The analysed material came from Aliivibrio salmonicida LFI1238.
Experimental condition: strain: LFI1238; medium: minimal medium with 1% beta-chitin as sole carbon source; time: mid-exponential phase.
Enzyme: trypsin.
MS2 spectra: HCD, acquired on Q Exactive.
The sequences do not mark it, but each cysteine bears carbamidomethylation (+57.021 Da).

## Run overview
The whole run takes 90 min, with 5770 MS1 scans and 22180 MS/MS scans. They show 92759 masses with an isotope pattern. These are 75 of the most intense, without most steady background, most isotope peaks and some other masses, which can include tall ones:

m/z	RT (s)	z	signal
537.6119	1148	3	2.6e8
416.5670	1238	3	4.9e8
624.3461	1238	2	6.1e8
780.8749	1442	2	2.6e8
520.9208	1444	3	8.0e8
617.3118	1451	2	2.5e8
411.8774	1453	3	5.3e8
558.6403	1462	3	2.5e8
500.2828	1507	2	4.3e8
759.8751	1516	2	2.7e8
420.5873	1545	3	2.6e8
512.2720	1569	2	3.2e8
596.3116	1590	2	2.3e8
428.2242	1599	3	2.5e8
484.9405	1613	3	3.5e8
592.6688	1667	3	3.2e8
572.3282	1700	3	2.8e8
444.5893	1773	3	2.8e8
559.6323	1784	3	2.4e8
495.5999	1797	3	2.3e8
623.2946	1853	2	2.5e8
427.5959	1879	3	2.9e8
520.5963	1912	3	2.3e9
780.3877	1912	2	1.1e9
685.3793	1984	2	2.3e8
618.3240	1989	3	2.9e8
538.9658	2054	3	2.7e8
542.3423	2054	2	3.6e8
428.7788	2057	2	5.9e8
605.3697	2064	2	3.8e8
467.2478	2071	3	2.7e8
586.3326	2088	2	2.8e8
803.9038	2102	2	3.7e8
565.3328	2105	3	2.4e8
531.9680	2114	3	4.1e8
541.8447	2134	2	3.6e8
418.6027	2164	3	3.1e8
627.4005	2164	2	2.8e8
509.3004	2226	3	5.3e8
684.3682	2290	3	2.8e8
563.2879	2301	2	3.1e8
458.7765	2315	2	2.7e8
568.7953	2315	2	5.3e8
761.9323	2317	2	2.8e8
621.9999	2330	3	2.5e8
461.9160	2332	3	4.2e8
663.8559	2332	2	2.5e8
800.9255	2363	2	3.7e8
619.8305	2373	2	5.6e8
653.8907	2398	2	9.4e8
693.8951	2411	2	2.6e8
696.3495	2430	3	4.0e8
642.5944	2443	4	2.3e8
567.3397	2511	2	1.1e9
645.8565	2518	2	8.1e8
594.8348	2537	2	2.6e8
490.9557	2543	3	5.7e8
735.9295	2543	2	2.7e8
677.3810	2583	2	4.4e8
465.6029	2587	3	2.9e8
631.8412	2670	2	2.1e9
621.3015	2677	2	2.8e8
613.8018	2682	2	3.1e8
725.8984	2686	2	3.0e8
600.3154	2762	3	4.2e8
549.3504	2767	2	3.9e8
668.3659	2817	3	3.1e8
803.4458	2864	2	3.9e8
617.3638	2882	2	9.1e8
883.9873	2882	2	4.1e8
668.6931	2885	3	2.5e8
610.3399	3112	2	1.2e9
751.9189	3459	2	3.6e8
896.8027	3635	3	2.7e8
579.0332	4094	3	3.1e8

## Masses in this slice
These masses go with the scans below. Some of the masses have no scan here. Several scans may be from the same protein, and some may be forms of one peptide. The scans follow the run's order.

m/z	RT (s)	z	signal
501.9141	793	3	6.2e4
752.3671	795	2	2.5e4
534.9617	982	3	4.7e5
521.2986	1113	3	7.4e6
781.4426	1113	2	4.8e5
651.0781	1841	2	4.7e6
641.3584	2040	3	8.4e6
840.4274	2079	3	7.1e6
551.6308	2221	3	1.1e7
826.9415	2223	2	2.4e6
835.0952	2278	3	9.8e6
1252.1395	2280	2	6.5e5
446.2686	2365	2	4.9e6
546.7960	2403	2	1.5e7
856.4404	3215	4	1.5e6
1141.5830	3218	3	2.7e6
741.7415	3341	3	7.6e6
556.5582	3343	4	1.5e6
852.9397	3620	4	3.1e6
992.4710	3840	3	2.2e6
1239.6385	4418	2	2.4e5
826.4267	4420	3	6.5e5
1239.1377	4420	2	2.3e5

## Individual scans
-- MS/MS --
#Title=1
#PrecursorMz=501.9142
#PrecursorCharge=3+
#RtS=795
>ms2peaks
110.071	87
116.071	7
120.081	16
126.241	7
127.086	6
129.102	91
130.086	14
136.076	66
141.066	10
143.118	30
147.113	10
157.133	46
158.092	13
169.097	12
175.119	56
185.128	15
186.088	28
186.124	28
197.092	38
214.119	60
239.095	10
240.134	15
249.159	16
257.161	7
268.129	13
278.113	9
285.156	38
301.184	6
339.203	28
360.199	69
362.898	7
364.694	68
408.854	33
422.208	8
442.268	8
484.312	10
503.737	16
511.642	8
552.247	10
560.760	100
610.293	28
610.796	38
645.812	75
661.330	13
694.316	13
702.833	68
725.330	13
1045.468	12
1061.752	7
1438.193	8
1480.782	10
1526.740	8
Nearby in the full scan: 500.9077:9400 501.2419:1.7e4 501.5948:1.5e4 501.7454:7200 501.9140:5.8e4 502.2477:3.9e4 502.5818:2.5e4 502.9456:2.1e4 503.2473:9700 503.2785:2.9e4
Proposed peptide: VNAVNYDRPDNAR (firm)
Source protein: Transcription termination factor Rho (rho, B6EPA6)
Assignments:
mz,ion
136.08,imm. Y
158.09,y1-NH3
175.12,y1
186.09,int NA
186.12,a2
197.09,b2-NH3
214.12,b2
257.16,a3
268.13,b3-NH3
278.11,int NY
285.16,b3
360.20,y3
364.69,y6++
422.21,y7++
503.74,y8++
552.25,y9-NH3++
560.76,y9++
610.29,y10++
610.80,y10++ isotope
645.81,y11++
661.33,b6
694.32,y12-NH3++
702.83,y12++

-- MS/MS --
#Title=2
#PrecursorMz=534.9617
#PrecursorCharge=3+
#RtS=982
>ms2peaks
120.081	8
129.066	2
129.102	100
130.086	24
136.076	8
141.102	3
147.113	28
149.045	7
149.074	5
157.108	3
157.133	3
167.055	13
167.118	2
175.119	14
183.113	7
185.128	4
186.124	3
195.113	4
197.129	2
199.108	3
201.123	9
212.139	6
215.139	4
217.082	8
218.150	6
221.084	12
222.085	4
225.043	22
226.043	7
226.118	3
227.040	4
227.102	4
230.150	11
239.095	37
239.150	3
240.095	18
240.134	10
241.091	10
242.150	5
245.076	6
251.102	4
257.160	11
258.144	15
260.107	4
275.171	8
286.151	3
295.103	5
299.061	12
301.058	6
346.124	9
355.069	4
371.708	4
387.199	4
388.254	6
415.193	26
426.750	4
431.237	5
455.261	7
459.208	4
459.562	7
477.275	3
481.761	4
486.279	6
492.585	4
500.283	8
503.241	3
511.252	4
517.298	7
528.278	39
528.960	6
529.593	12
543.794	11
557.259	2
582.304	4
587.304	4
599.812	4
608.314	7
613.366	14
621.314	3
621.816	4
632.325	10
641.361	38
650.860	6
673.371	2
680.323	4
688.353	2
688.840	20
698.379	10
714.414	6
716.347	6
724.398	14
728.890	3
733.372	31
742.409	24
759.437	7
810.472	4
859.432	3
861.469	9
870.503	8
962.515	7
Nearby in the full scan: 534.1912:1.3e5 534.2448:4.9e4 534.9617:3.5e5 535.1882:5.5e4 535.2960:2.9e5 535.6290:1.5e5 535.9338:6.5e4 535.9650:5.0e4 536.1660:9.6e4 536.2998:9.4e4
Proposed peptide: REELLTKTDELQK (firm)
Source protein: Transcription termination factor Rho (rho, B6EPA6)
Assignments:
mz,ion
129.10,y1-H2O
130.09,y1-NH3
147.11,y1
257.16,y2-H2O
258.14,y2-NH3
275.17,y2
286.15,b2
346.12,int TDE
371.71,b6++
387.20,a3
388.25,y3
415.19,b3
426.75,b7-H2O++
431.24,y7++
459.21,int TDEL
477.28,b8-H2O++
481.76,y8++
486.28,b8++
500.28,a4
511.25,b4-NH3
517.30,y4
528.28,b4
528.96,parent-H2O+++
543.79,b9++
608.31,b10++
613.37,a5
632.33,y5
641.36,b5
714.41,a6
716.35,y6-NH3
724.40,b6-H2O
728.89,b12++
733.37,y6
742.41,b6
861.47,y7
870.50,b7
962.52,y8

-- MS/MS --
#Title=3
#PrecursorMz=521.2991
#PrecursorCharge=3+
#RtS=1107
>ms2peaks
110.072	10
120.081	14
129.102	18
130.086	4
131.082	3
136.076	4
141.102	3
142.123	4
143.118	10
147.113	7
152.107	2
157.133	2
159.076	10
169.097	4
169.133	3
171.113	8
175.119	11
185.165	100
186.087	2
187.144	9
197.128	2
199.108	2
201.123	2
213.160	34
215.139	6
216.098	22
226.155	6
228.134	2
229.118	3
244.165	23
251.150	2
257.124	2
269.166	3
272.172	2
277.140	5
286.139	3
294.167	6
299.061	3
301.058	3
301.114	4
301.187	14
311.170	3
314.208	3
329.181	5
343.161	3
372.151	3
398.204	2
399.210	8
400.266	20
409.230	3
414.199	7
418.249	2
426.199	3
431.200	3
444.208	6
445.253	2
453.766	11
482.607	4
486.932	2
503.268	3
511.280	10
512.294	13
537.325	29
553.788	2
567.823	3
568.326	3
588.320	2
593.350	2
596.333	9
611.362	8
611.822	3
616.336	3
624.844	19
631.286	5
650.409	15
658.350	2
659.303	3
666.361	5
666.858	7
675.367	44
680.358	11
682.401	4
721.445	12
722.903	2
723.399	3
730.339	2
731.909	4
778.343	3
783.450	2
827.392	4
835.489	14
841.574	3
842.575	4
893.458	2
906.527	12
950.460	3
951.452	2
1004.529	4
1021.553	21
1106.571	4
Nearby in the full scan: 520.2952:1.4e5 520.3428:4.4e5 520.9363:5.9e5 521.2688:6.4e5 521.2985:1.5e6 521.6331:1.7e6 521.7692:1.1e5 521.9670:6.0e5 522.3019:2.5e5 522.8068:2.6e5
Proposed peptide: VLTGGIDANALHRPK (firm)
Source protein: Transcription termination factor Rho (rho, B6EPA6)
Assignments:
mz,ion
110.07,imm. H
129.10,y1-H2O
130.09,y1-NH3
131.08,int TG-CO
143.12,int GI-CO
147.11,y1
159.08,int TG
171.11,int GI
185.17,a2
186.09,int AN
187.14,int LT-CO
197.13,int LT-H2O
201.12,int ID-CO
213.16,b2
215.14,int LT
216.10,int TGG
226.16,y2-H2O
228.13,int GGI
229.12,int ID
244.17,y2
251.15,int LH
257.12,int ANA
269.17,y4++
286.14,int GID
294.17,int HR
301.11,int DAN
314.21,b3
329.18,int LTGG
343.16,int GGID
372.15,int DANA
400.27,y3
414.20,int IDAN
418.25,y7++
445.25,y8-NH3++
453.77,y8++
511.28,y9++
537.33,y4
567.82,y10++
568.33,y10++ isotope
596.33,y11++
616.34,y12-NH3++
624.84,y12++
650.41,y5
666.36,y13-H2O++
666.86,y13-NH3++
675.37,y13++
721.45,y6
722.90,y14-H2O++
723.40,y14-NH3++
731.91,y14++
835.49,y7
906.53,y8
1004.53,y9-NH3
1021.55,y9

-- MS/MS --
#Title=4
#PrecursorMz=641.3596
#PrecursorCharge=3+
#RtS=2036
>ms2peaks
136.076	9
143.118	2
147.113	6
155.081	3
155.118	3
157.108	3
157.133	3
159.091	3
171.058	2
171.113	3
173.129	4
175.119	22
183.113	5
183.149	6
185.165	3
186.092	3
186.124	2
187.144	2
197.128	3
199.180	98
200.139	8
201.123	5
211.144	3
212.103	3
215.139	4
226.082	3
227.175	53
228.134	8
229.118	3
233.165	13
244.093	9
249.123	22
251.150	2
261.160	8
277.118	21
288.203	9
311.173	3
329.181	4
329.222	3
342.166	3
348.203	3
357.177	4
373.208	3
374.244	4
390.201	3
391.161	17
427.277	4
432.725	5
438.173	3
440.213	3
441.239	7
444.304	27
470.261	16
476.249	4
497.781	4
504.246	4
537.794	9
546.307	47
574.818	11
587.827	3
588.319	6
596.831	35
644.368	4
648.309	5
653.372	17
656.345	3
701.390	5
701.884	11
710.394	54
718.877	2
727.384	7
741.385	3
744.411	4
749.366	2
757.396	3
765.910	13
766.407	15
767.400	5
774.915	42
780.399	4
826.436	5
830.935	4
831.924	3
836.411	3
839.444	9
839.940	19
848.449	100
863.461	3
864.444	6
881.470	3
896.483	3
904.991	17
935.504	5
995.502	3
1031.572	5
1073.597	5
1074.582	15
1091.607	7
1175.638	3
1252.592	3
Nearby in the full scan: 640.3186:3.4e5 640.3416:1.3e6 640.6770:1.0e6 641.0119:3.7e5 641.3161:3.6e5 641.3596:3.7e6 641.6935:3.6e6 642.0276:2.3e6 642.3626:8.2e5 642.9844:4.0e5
Proposed peptide: ILFENLTPLHANDRLR (firm)
Source protein: Transcription termination factor Rho (rho, B6EPA6)
Assignments:
mz,ion
157.11,y1-H2O
175.12,y1
183.15,int PL-CO
187.14,int LT-CO
197.13,int LT-H2O
199.18,a2
200.14,int NL-CO
211.14,int PL
215.14,int LT
226.08,int EN-H2O
227.18,b2
228.13,int NL
233.17,int LF-CO
244.09,int EN
249.12,int FE-CO
251.15,int LH
261.16,int LF
277.12,int FE
288.20,y2
311.17,int NLT-H2O
329.18,int NLT
348.20,int PLH
357.18,int ENL
374.24,b3
390.20,int LFE
391.16,int FEN
427.28,y3-NH3
432.73,y7-NH3++
438.17,int HAND
441.24,y7++
444.30,y3
497.78,y8++
504.25,int LFEN
537.79,y9-NH3++
546.31,y9++
587.83,y10-H2O++
588.32,y10-NH3++
596.83,y10++
644.37,y11-H2O++
648.31,int PLHAND
653.37,y11++
656.35,y5-NH3
701.39,y12-H2O++
701.88,y12-NH3++
710.39,y12++
727.38,y6-NH3
744.41,y6
765.91,y13-H2O++
766.41,y13-NH3++
774.92,y13++
839.44,y14-H2O++
839.94,y14-NH3++
848.45,y14++
863.46,y7-H2O
864.44,y7-NH3
881.47,y7
896.48,y15-NH3++
904.99,y15++
1073.60,y9-H2O
1074.58,y9-NH3
1091.61,y9
1175.64,y10-NH3

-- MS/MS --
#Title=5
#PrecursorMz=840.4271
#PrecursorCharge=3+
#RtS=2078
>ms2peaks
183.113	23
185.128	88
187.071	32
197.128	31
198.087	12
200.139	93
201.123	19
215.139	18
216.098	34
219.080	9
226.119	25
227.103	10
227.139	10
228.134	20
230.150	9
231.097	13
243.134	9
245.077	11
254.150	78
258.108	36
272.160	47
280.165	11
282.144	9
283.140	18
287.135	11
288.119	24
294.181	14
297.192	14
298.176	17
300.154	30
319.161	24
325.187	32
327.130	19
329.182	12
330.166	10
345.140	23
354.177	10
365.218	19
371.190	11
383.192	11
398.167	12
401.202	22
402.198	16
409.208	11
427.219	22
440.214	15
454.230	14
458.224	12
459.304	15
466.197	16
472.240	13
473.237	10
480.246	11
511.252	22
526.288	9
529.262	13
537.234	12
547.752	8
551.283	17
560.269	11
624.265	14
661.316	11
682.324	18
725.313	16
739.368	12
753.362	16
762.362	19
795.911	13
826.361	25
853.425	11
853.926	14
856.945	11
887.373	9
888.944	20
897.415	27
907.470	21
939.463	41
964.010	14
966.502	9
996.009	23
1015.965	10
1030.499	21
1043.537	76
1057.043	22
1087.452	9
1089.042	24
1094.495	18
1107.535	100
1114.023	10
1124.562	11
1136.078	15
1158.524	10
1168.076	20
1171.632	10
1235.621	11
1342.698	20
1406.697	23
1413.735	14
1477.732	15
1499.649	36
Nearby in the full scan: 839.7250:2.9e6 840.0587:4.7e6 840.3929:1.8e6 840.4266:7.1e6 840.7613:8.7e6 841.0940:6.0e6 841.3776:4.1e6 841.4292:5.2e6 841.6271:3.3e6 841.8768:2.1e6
Proposed peptide: ALSAGELTADLAGNKPALTTSAM(ox)GDK (firm)
Source protein: 3-isopropylmalate dehydrogenase (leuB, B6ELJ9)
Assignments:
mz,ion
185.13,b2
198.09,int SAG-H2O
216.10,int SAG
254.15,b3-H2O
258.11,int AGE
272.16,b3
282.14,int GEL-H2O
288.12,int TAD
297.19,int KPA
300.15,int GEL
319.16,y3
325.19,b4-H2O
329.18,int LSAG
345.14,int SAGE
371.19,int AGEL
401.20,int GELT
402.20,y4-CH4SO
466.20,y4
473.24,y5-CH4SO
511.25,b6-H2O
529.26,b6
537.23,y5
560.27,y6-CH4SO
624.27,y6
661.32,y7-CH4SO
725.31,y7
739.37,y15++
762.36,y8-CH4SO
795.91,y16++
826.36,y8
853.43,y17++
853.93,y17++ isotope
856.95,y18-CH4SO++
888.94,y18++
964.01,y20-CH4SO++
996.01,y20++
1043.54,y11-CH4SO
1057.04,y22-CH4SO++
1089.04,y22++
1107.54,y11
1124.56,y23++
1136.08,y24-CH4SO++
1168.08,y24++
1171.63,y12-CH4SO
1235.62,y12
1342.70,y14-CH4SO
1406.70,y14
1413.74,y15-CH4SO
1477.73,y15
Probably co-isolated: AKDEADEQEAM(ox)ATLNTKPEDGGFGSAMADAFK (4+, m/z 841.13): b2 200.14, y2 294.18, y3 365.22, y4 480.25, y5 551.28, y6 682.32, y7 753.36, b8 887.37, y9 897.42, b10 1087.45, y12 1158.52, y15 1499.65

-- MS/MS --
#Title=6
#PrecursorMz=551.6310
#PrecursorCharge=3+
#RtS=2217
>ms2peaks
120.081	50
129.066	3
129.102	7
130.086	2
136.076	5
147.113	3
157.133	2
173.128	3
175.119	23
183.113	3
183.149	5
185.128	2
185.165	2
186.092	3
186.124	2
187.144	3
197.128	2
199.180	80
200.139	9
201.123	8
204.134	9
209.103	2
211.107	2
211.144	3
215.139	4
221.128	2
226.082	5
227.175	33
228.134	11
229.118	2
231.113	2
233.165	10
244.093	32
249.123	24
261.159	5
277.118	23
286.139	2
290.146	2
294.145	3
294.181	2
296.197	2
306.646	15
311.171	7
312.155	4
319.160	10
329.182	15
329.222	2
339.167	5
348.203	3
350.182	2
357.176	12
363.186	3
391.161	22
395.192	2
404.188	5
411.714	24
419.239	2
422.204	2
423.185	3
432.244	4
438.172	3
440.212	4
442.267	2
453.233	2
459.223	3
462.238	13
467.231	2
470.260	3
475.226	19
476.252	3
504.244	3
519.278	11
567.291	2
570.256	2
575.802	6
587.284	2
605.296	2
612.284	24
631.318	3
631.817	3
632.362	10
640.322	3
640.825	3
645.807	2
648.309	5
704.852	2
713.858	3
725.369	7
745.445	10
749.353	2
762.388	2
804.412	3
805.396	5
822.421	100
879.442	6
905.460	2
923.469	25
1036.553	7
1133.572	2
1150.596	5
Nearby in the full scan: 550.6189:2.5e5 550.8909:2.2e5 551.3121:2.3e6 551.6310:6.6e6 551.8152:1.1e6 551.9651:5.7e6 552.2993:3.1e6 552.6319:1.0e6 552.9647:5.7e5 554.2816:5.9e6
Against scan 4, this peptide measures about 269.19 Da lighter. Shared peaks include scan 4's b2 and y1. Moved by the same mass, divided by the ion's charge: scan 4's y6 to 475.23 (y4 here), y7 to 612.28 (y5 here), y7++ to 306.65 (y5++ here), y8++ to 363.19 (y6++ here), y9 to 822.42 (y7 here).
Proposed peptide: ILFENLTPLHANDR (firm)
Source protein: Transcription termination factor Rho (rho, B6EPA6)
Assignments:
mz,ion
120.08,imm. F
175.12,y1
183.15,int PL-CO
187.14,int LT-CO
197.13,int LT-H2O
199.18,a2
200.14,int NL-CO
209.10,int HA
211.14,int PL
215.14,int LT
226.08,int EN-H2O
227.18,b2
228.13,int NL
233.17,int LF-CO
244.09,int EN
249.12,int FE-CO
261.16,int LF
277.12,int FE
290.15,y2
306.65,y5++
311.17,int NLT-H2O
329.18,int NLT
339.17,int ENL-H2O
348.20,int PLH
357.18,int ENL
363.19,y6++
391.16,int FEN
404.19,y3
411.71,y7++
419.24,int PLHA
438.17,int HAND
453.23,y8-H2O++
462.24,y8++
475.23,y4
504.24,int LFEN
567.29,y10-NH3++
575.80,y10++
612.28,y5
631.32,y11-H2O++
631.82,y11-H2O++ isotope
640.32,y11++
640.83,y11++ isotope
648.31,int PLHAND
704.85,y12-H2O++
713.86,y12++
725.37,y6
804.41,y7-H2O
805.40,y7-NH3
822.42,y7
905.46,y8-H2O
923.47,y8
1036.55,y9
1133.57,y10-NH3
1150.60,y10

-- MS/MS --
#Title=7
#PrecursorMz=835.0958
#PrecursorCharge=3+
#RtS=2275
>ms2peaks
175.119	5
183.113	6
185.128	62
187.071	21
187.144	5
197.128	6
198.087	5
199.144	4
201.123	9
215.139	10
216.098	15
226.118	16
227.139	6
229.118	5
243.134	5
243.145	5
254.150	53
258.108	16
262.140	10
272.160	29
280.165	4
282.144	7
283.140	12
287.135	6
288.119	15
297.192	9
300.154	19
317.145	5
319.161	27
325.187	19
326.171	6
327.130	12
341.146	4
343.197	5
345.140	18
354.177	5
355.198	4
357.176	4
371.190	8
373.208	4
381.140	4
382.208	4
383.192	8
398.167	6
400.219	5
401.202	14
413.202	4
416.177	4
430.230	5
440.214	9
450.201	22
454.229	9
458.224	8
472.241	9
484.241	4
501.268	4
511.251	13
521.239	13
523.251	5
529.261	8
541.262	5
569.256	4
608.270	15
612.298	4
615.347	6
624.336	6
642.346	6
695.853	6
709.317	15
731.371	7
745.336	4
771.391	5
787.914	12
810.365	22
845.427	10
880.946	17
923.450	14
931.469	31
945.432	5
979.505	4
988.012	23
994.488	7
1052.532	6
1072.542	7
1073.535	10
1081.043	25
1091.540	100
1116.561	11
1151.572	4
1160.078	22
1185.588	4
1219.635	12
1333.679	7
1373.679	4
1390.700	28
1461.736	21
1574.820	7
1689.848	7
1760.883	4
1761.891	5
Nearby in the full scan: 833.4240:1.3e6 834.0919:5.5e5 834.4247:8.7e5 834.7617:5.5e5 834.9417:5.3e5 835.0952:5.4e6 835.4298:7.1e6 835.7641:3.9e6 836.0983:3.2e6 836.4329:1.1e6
Relative to scan 5, this peptide measures about 15.99 Da lighter. Shared peaks include scan 5's b2, b3, b6 and y3. Shifted by that mass: scan 5's y4 to 450.20, y5 to 521.24, y6 to 608.27, y7 to 709.32, y8 to 810.37.
Proposed peptide: ALSAGELTADLAGNKPALTTSAMGDK (firm)
Source protein: 3-isopropylmalate dehydrogenase (leuB, B6ELJ9)
Assignments:
mz,ion
183.11,int LS-H2O
185.13,b2
187.07,int GE
187.14,int LT-CO
197.13,int LT-H2O
198.09,int SAG-H2O
201.12,int LS
215.14,int LT
216.10,int SAG
229.12,int DL
243.13,int EL
243.15,int NK
254.15,b3-H2O
258.11,int AGE
262.14,y2
272.16,b3
282.14,int GEL-H2O
288.12,int TAD
297.19,int KPA
300.15,int GEL
319.16,y3
325.19,b4-H2O
343.20,b4
345.14,int SAGE
357.18,int DLAG
371.19,int AGEL
382.21,b5-H2O
400.22,b5
401.20,int GELT
450.20,y4
501.27,a6
511.25,b6-H2O
521.24,y5
529.26,b6
608.27,y6
624.34,b7-H2O
642.35,b7
695.85,y14++
709.32,y7
731.37,y15++
787.91,y16++
810.37,y8
845.43,y17++
880.95,y18++
923.45,y9
931.47,y19++
979.51,y20-NH3++
988.01,y20++
994.49,y10
1052.53,y21++
1073.54,y11-H2O
1081.04,y22++
1091.54,y11
1116.56,y23++
1151.57,y24-NH3++
1160.08,y24++
1219.64,y12
1333.68,y13
1373.68,y14-NH3
1390.70,y14
1461.74,y15
1574.82,y16
1689.85,y17
1760.88,y18
1761.89,y18 isotope

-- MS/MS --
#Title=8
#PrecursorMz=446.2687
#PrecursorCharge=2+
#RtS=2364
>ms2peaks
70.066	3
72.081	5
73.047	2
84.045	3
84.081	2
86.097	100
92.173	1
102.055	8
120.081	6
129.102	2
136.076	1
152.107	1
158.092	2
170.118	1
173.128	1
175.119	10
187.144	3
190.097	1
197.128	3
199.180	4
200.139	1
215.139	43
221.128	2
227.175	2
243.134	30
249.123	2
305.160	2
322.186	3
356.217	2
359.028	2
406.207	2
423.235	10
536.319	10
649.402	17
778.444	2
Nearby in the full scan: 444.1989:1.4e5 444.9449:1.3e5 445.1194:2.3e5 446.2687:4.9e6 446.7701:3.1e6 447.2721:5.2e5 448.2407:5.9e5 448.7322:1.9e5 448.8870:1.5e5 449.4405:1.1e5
Proposed peptide: LELLTFR (firm)
Source protein: Chemotaxis protein methyltransferase CheV (cheV, B6EJH0)
Assignments:
mz,ion
84.05,imm. E-H2O
86.10,imm. L/I
102.06,imm. E
120.08,imm. F
158.09,y1-NH3
175.12,y1
199.18,int LL-CO
215.14,a2
221.13,int TF-CO
227.18,int LL
243.13,b2
249.12,int TF
305.16,y2-NH3
322.19,y2
356.22,b3
406.21,y3-NH3
423.24,y3
536.32,y4
649.40,y5
778.44,y6

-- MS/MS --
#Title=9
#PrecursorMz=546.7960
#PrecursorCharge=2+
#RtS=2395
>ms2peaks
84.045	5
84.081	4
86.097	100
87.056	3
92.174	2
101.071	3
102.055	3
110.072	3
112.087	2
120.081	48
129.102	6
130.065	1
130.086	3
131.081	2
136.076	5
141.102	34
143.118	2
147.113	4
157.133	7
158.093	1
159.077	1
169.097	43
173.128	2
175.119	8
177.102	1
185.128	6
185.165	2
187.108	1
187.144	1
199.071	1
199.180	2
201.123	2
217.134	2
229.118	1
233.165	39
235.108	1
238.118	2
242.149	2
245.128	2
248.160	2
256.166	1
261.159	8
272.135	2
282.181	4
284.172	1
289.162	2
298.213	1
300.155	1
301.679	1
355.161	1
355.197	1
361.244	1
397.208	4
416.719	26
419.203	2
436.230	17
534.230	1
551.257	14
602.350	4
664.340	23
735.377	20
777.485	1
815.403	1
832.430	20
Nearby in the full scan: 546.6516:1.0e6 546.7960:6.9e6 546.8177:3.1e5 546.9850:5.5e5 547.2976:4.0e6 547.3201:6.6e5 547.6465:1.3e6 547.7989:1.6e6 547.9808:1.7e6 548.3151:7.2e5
Proposed peptide: IFPAIDFNR (firm)
Source protein: Transcription termination factor Rho (rho, B6EPA6)
Assignments:
mz,ion
86.10,imm. L/I
87.06,imm. N
112.09,imm. R-NH3
120.08,imm. F
141.10,int PA-CO
157.13,int AI-CO
158.09,y1-NH3
169.10,int PA
175.12,y1
185.13,int AI
201.12,int ID-CO
217.13,int FP-CO
229.12,int ID
233.17,a2
245.13,int FP
261.16,b2
272.14,y2-NH3
282.18,int PAI
289.16,y2
300.16,int AID
397.21,int PAID
416.72,y7++
419.20,y3-NH3
436.23,y3
534.23,y4-NH3
551.26,y4
664.34,y5
735.38,y6
815.40,y7-NH3
832.43,y7

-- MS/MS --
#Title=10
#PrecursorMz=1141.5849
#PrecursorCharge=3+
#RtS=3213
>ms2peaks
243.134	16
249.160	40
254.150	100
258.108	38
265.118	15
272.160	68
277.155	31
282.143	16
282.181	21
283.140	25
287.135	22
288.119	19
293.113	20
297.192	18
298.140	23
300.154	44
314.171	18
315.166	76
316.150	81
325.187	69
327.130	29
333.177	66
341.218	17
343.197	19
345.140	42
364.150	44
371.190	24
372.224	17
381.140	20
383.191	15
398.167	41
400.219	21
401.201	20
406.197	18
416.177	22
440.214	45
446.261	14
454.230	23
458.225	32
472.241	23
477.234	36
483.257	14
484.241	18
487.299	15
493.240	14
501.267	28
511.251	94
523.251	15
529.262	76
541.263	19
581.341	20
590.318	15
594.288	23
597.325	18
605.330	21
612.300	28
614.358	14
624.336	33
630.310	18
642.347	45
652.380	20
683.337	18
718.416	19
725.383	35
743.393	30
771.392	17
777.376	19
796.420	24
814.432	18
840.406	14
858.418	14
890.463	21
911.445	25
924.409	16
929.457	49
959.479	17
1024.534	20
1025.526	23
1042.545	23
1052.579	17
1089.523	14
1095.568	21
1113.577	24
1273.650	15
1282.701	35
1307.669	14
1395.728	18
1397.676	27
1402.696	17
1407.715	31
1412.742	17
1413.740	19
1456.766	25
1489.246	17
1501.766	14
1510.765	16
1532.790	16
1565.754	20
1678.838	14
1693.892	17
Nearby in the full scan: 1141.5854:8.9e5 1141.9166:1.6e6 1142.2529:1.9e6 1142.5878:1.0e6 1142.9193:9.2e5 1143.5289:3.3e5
Compared with scan 7, this peptide measures about 919.47 Da heavier. The peaks in common include scan 7's b3, b4, b5, b6 and b7.
Proposed peptide: ALSAGELTADLAGNKPALTTSAM(ox)GDKIAEYILNS (good)
Source protein: 3-isopropylmalate dehydrogenase (leuB, B6ELJ9)
Assignments:
mz,ion
243.13,int EL
249.16,int YI-CO
254.15,b3-H2O
258.11,int AGE
265.12,int EY-CO
272.16,b3
277.16,int YI
282.14,int GEL-H2O
282.18,int PAL
288.12,int TAD
293.11,int EY
297.19,int KPA
300.15,int GEL
314.17,int IAE
315.17,y3-H2O
316.15,y3-NH3
325.19,b4-H2O
333.18,y3
341.22,int ILN
343.20,b4
345.14,int SAGE
364.15,int AEY
371.19,int AGEL
372.22,a5
400.22,b5
401.20,int GELT
406.20,int EYI
446.26,y4
477.23,int IAEY
501.27,a6
511.25,b6-H2O
529.26,b6
624.34,b7-H2O
642.35,b7
725.38,b8-H2O
743.39,b8
796.42,b9-H2O
814.43,b9
911.45,b10-H2O
929.46,b10
1024.53,b11-H2O
1042.55,b11
1095.57,b12-H2O
1113.58,b12
1307.67,b27++
1407.72,b29++
1412.74,b15
1413.74,b15 isotope
1489.25,b30++

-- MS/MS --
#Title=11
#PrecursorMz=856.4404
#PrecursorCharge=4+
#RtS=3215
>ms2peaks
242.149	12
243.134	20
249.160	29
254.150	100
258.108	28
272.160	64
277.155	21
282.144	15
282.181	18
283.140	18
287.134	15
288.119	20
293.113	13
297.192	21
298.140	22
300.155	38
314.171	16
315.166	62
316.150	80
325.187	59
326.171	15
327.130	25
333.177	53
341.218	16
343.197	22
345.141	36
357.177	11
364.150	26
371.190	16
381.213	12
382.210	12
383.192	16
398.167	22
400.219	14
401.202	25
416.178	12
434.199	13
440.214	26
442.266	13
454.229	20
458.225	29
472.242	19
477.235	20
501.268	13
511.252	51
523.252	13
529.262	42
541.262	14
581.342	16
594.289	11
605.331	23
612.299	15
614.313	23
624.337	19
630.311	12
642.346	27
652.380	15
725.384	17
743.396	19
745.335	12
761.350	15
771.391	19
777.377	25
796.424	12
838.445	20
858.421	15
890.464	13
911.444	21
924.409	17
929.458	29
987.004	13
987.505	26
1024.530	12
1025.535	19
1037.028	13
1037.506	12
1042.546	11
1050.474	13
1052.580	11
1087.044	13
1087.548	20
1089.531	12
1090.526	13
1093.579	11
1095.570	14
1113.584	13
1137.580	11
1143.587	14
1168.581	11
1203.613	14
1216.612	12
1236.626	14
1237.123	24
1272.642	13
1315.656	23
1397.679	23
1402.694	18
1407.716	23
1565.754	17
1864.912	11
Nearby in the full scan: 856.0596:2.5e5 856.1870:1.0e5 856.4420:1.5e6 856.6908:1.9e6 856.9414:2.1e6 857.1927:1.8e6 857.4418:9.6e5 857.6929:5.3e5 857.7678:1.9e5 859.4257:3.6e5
The same neutral mass as scan 10, in a different charge state and at about the same time. Shared peaks include that scan's b6, b7, b8, b10, b11, b12, b29++ and y3.
Proposed peptide: ALSAGELTADLAGNKPALTTSAM(ox)GDKIAEYILNS (good)
Source protein: 3-isopropylmalate dehydrogenase (leuB, B6ELJ9)
Assignments:
mz,ion
242.15,int LAG
254.15,b3-H2O
258.11,int AGE
272.16,b3
282.14,int GEL-H2O
282.18,int PAL
288.12,int TAD
297.19,int KPA
300.16,int GEL
314.17,int IAE
315.17,y3-H2O
316.15,y3-NH3
325.19,b4-H2O
333.18,y3
341.22,int ILN
343.20,b4
345.14,int SAGE
357.18,int DLAG
364.15,int AEY
371.19,int AGEL
382.21,b5-H2O
400.22,b5
401.20,int GELT
442.27,int KIAE
477.24,int IAEY
501.27,a6
511.25,b6-H2O
529.26,b6
624.34,b7-H2O
642.35,b7
725.38,b8-H2O
743.40,b8
796.42,b9-H2O
911.44,b10-H2O
929.46,b10
1024.53,b11-H2O
1042.55,b11
1095.57,b12-H2O
1113.58,b12
1407.72,b29++

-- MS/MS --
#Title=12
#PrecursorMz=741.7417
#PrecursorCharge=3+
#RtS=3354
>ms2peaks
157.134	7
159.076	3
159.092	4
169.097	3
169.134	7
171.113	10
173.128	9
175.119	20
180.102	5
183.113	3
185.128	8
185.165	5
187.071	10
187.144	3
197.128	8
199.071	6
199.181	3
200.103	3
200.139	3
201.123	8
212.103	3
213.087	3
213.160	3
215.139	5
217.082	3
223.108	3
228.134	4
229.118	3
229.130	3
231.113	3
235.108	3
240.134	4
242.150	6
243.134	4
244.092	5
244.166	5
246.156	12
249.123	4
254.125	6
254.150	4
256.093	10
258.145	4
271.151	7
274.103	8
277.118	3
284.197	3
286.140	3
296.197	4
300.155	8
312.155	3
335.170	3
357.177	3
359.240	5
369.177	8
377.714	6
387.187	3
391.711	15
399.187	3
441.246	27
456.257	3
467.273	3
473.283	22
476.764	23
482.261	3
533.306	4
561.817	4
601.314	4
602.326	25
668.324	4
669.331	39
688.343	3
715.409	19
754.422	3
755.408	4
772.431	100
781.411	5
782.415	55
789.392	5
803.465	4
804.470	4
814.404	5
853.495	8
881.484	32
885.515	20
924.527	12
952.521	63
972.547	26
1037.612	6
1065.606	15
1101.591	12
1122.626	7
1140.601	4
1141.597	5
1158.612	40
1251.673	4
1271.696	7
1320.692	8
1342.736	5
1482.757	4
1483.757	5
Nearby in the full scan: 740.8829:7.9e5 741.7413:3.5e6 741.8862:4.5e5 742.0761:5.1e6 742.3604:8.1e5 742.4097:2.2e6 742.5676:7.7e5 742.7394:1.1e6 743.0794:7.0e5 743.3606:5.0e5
Proposed peptide: NRPVSDLVALGESLGLENLAR (firm)
Source protein: Transcription termination factor Rho (rho, B6EPA6)
Assignments:
mz,ion
157.13,int AL-CO
159.08,int GE-CO
169.13,int PV-CO
171.11,int VA
173.13,int SL-CO
175.12,y1
183.11,int SL-H2O
185.13,int AL
185.17,int LV-CO
187.07,int GE
197.13,int PV
199.07,int ES-H2O
200.14,int NL-CO
201.12,int SL
213.16,int LV
215.14,int LE-CO
217.08,int ES
228.13,int NL
229.12,int DL
229.13,y2-NH3
240.13,int SLG-H2O
242.15,int ALG
243.13,int LE
244.09,int EN
246.16,y2
254.13,b2-NH3
256.09,int GES-H2O
258.15,int SLG
271.15,b2
274.10,int GES
284.20,int LVA
300.16,int LGE
335.17,b6++
357.18,int LEN
359.24,y3
377.71,y7-H2O++
387.19,int LGES
391.71,b7++
399.19,int PVSD
441.25,b8++
456.26,y4-NH3
467.27,b4
473.28,y4
476.76,b9++
533.31,b10++
561.82,b11++
602.33,y5
669.33,b6
715.41,y6
754.42,y7-H2O
755.41,y7-NH3
772.43,y7
782.42,b7
853.50,a8
881.48,b8
885.52,y8
924.53,a9
952.52,b9
972.55,y9
1037.61,a10
1065.61,b10
1101.59,y10
1122.63,b11
1140.60,y11-H2O
1141.60,y11-H2O isotope
1158.61,y11
1251.67,b12
1271.70,y12
1320.69,b13-H2O
1342.74,y13

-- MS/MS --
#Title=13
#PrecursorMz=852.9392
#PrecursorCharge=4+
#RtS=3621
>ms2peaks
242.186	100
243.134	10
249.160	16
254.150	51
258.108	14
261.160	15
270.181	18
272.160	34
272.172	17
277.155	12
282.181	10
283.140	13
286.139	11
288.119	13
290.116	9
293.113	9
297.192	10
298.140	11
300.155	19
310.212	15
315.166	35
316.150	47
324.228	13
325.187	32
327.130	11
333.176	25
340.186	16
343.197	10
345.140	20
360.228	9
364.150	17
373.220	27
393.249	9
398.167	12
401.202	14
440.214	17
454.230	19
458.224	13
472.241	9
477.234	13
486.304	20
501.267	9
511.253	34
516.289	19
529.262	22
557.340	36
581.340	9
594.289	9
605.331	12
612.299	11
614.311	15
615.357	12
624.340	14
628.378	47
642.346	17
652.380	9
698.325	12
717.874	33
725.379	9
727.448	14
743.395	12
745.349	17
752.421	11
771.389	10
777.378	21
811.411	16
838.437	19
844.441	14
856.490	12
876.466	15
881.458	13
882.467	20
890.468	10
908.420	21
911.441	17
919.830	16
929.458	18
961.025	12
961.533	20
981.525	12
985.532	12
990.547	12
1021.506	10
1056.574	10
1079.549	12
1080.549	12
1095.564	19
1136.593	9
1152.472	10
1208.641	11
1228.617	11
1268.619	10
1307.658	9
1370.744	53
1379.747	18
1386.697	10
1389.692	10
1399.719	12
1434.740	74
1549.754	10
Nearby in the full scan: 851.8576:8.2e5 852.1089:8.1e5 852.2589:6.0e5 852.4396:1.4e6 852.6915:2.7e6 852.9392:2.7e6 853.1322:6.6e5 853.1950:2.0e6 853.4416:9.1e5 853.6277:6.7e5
Proposed peptide: ALSAGELTADLAGNKPALTTSAMGDKIAEYILNS as its M+2 isotope (tentative); else ALSAGELTADLAGNKPALTTSAMGDKIAEYILN(deam)S as its M+1 isotope (speculative); else ALSAGELTADLAGN(deam)KPALTTSAMGDKIAEYILNS as its M+1 isotope (speculative)
Deamidation and a 13C precursor both add about 1 Da.
Source protein: 3-isopropylmalate dehydrogenase (leuB, B6ELJ9)
Assignments, assuming the first:
mz,ion
254.15,b3-H2O
258.11,int AGE
272.16,b3
282.18,int PAL
288.12,int TAD
290.12,int SAM
297.19,int KPA
300.16,int GEL
315.17,y3-H2O
316.15,y3-NH3
325.19,b4-H2O
333.18,y3
343.20,b4
345.14,int SAGE
364.15,int AEY
401.20,int GELT
477.23,int IAEY
501.27,a6
511.25,b6-H2O
529.26,b6
624.34,b7-H2O
642.35,b7
725.38,b8-H2O
743.40,b8
890.47,b28+++
911.44,b10-H2O
929.46,b10
1095.56,b12-H2O
1399.72,b29++

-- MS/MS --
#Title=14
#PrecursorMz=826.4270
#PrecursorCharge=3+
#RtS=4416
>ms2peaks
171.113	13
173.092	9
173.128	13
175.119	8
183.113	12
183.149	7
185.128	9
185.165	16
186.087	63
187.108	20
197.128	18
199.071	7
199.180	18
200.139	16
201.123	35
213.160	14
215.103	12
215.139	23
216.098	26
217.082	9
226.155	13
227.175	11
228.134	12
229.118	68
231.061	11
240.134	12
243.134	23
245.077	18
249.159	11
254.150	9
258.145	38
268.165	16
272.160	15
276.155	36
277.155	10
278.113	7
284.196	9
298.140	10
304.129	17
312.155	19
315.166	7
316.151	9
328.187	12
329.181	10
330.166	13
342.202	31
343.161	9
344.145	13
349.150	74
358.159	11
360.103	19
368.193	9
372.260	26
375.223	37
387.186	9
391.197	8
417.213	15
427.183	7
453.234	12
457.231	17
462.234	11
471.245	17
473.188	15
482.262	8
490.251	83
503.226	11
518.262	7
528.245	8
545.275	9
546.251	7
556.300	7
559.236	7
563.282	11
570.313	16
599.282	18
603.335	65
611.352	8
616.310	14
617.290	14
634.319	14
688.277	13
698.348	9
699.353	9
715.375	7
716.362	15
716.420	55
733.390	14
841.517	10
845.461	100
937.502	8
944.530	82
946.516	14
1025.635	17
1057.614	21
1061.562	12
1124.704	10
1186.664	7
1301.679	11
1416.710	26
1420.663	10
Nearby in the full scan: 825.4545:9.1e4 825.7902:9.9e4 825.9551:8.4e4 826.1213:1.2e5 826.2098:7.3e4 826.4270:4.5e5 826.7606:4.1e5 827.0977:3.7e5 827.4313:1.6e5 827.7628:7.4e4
Proposed peptide: ANYLTAVTNIDDELVEILDVEK (firm)
Source protein: Chemotaxis protein methyltransferase CheV (cheV, B6EJH0)
Assignments:
mz,ion
171.11,int AV
173.09,int TA
173.13,int VT-CO
183.11,int VT-H2O
185.17,int LV-CO
186.09,b2
187.11,int DV-CO
197.13,int LT-H2O
199.18,int IL-CO
200.14,int NI-CO
201.12,int VT
213.16,int LV
215.10,int DV
215.14,int LT
216.10,int TN
217.08,int DE-CO
227.18,int IL
228.13,int NI
231.06,int DD
243.13,int EL
245.08,int DE
249.16,int YL-CO
254.15,int TAV-H2O
258.15,y2-H2O
272.16,int TAV
276.16,y2
277.16,int YL
278.11,int NY
315.17,int VTN
328.19,int LDV
329.18,int TNI
342.20,int ELV
343.16,int NID
344.15,int IDD
349.15,b3
358.16,int DEL
360.10,int DDE
375.22,y3
391.20,int NYL
457.23,int DELV
462.23,b4
471.25,int ELVE
473.19,int IDDE
490.25,y4
545.28,b5-H2O
546.25,b5-NH3
563.28,b5
603.34,y5
616.31,b6-H2O
617.29,b6-NH3
634.32,b6
715.38,b7-H2O
716.36,b7-NH3
716.42,y6
733.39,b7
845.46,y7
944.53,y8
1057.61,y9
1061.56,b10
1186.66,y10
1301.68,y11
1416.71,y12
1420.66,b13
Probably co-isolated: IDTVALYWEQMVAILENIPKK (3+, m/z 825.45): b2 229.12, b3 330.17, y3 372.26, y7 841.52, y9 1025.64, y10 1124.70

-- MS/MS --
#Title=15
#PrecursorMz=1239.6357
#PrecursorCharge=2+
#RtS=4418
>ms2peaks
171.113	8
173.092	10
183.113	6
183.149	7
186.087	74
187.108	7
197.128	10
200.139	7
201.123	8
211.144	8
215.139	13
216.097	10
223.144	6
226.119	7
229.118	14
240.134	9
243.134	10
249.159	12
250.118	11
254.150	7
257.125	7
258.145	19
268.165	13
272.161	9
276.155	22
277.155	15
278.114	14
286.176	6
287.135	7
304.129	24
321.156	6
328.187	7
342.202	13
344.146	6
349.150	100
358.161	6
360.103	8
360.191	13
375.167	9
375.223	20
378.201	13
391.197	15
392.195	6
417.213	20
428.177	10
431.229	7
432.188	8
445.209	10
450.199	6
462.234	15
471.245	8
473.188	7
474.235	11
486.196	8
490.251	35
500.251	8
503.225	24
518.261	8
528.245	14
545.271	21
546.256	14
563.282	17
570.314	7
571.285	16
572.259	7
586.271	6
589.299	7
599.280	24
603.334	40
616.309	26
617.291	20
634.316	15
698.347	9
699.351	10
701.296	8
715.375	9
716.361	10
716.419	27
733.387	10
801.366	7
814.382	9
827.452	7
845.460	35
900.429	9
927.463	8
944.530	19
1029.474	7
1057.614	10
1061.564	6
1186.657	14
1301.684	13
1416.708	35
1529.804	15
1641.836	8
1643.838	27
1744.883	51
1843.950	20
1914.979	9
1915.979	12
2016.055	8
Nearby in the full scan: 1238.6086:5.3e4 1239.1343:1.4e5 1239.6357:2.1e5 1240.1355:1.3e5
Proposed peptide: ANYLTAVTNIDDELVEILDVEK as its M+1 isotope (firm)
Source protein: Chemotaxis protein methyltransferase CheV (cheV, B6EJH0)
Assignments:
mz,ion
171.11,int AV
173.09,int TA
183.11,int VT-H2O
186.09,b2
197.13,int LT-H2O
201.12,int VT
215.14,int LT
216.10,int TN
229.12,int ID
243.13,int EL
249.16,int YL-CO
250.12,int NY-CO
254.15,int TAV-H2O
258.15,y2-H2O
268.17,int LTA-H2O
272.16,int TAV
276.16,y2
277.16,int YL
278.11,int NY
286.18,int LTA
321.16,a3
328.19,int LDV
342.20,int ELV
344.15,int IDD
349.15,b3
358.16,int DEL
360.10,int DDE
360.19,int YLT-H2O
375.22,y3
378.20,int YLT
391.20,int NYL
445.21,b4-NH3
462.23,b4
471.25,int ELVE
473.19,int IDDE
490.25,y4
545.27,b5-H2O
546.26,b5-NH3
563.28,b5
603.33,y5
616.31,b6-H2O
617.29,b6-NH3
634.32,b6
715.38,b7-H2O
716.36,b7-NH3
716.42,y6
733.39,b7
827.45,y7-H2O
845.46,y7
944.53,y8
1057.61,y9
1061.56,b10
1186.66,y10
1301.68,y11
1416.71,y12
1529.80,y13
1643.84,y14
1744.88,y15
1843.95,y16
1914.98,y17
1915.98,y17 isotope
2016.06,y18

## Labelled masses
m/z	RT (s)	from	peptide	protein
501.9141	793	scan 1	VNAVNYDRPDNAR	rho
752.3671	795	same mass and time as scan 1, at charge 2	VNAVNYDRPDNAR	rho
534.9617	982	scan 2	REELLTKTDELQK	rho
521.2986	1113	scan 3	VLTGGIDANALHRPK	rho
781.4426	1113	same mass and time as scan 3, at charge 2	VLTGGIDANALHRPK	rho
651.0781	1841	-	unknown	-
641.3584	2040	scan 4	ILFENLTPLHANDRLR	rho
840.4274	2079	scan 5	ALSAGELTADLAGNKPALTTSAM(ox)GDK	leuB
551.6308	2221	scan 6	ILFENLTPLHANDR	rho
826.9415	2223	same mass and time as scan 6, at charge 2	ILFENLTPLHANDR	rho
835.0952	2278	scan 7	ALSAGELTADLAGNKPALTTSAMGDK	leuB
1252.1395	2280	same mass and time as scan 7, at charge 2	ALSAGELTADLAGNKPALTTSAMGDK	leuB
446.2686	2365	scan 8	LELLTFR	cheV
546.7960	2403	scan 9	IFPAIDFNR	rho
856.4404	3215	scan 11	ALSAGELTADLAGNKPALTTSAM(ox)GDKIAEYILNS	leuB
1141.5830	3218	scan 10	ALSAGELTADLAGNKPALTTSAM(ox)GDKIAEYILNS	leuB
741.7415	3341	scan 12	NRPVSDLVALGESLGLENLAR	rho
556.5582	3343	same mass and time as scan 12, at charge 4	NRPVSDLVALGESLGLENLAR	rho
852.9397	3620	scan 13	ALSAGELTADLAGNKPALTTSAMGDKIAEYILNS as its M+2 isotope (uncertain)	leuB
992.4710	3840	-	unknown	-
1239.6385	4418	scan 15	ANYLTAVTNIDDELVEILDVEK as its M+1 isotope	cheV
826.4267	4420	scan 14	ANYLTAVTNIDDELVEILDVEK	cheV
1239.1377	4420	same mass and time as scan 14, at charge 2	ANYLTAVTNIDDELVEILDVEK	cheV

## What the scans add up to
- Scans 1, 2, 3, 4, 6, 9 and 12: 7 peptides of Transcription termination factor Rho (rho, B6EPA6). These scans cover residues 8-28, 116-128, 131-146, 284-298, 354-362 and 367-379 of its 419 residues.
- Scans 5, 7, 10, 11 and 13: 2 peptides of 3-isopropylmalate dehydrogenase (leuB, B6ELJ9). These scans cover residues 330-363 of its 363 residues.
- Scans 8, 14 and 15: 2 peptides of Chemotaxis protein methyltransferase CheV (cheV, B6EJH0). These scans cover residues 20-26 and 130-151 of its 306 residues.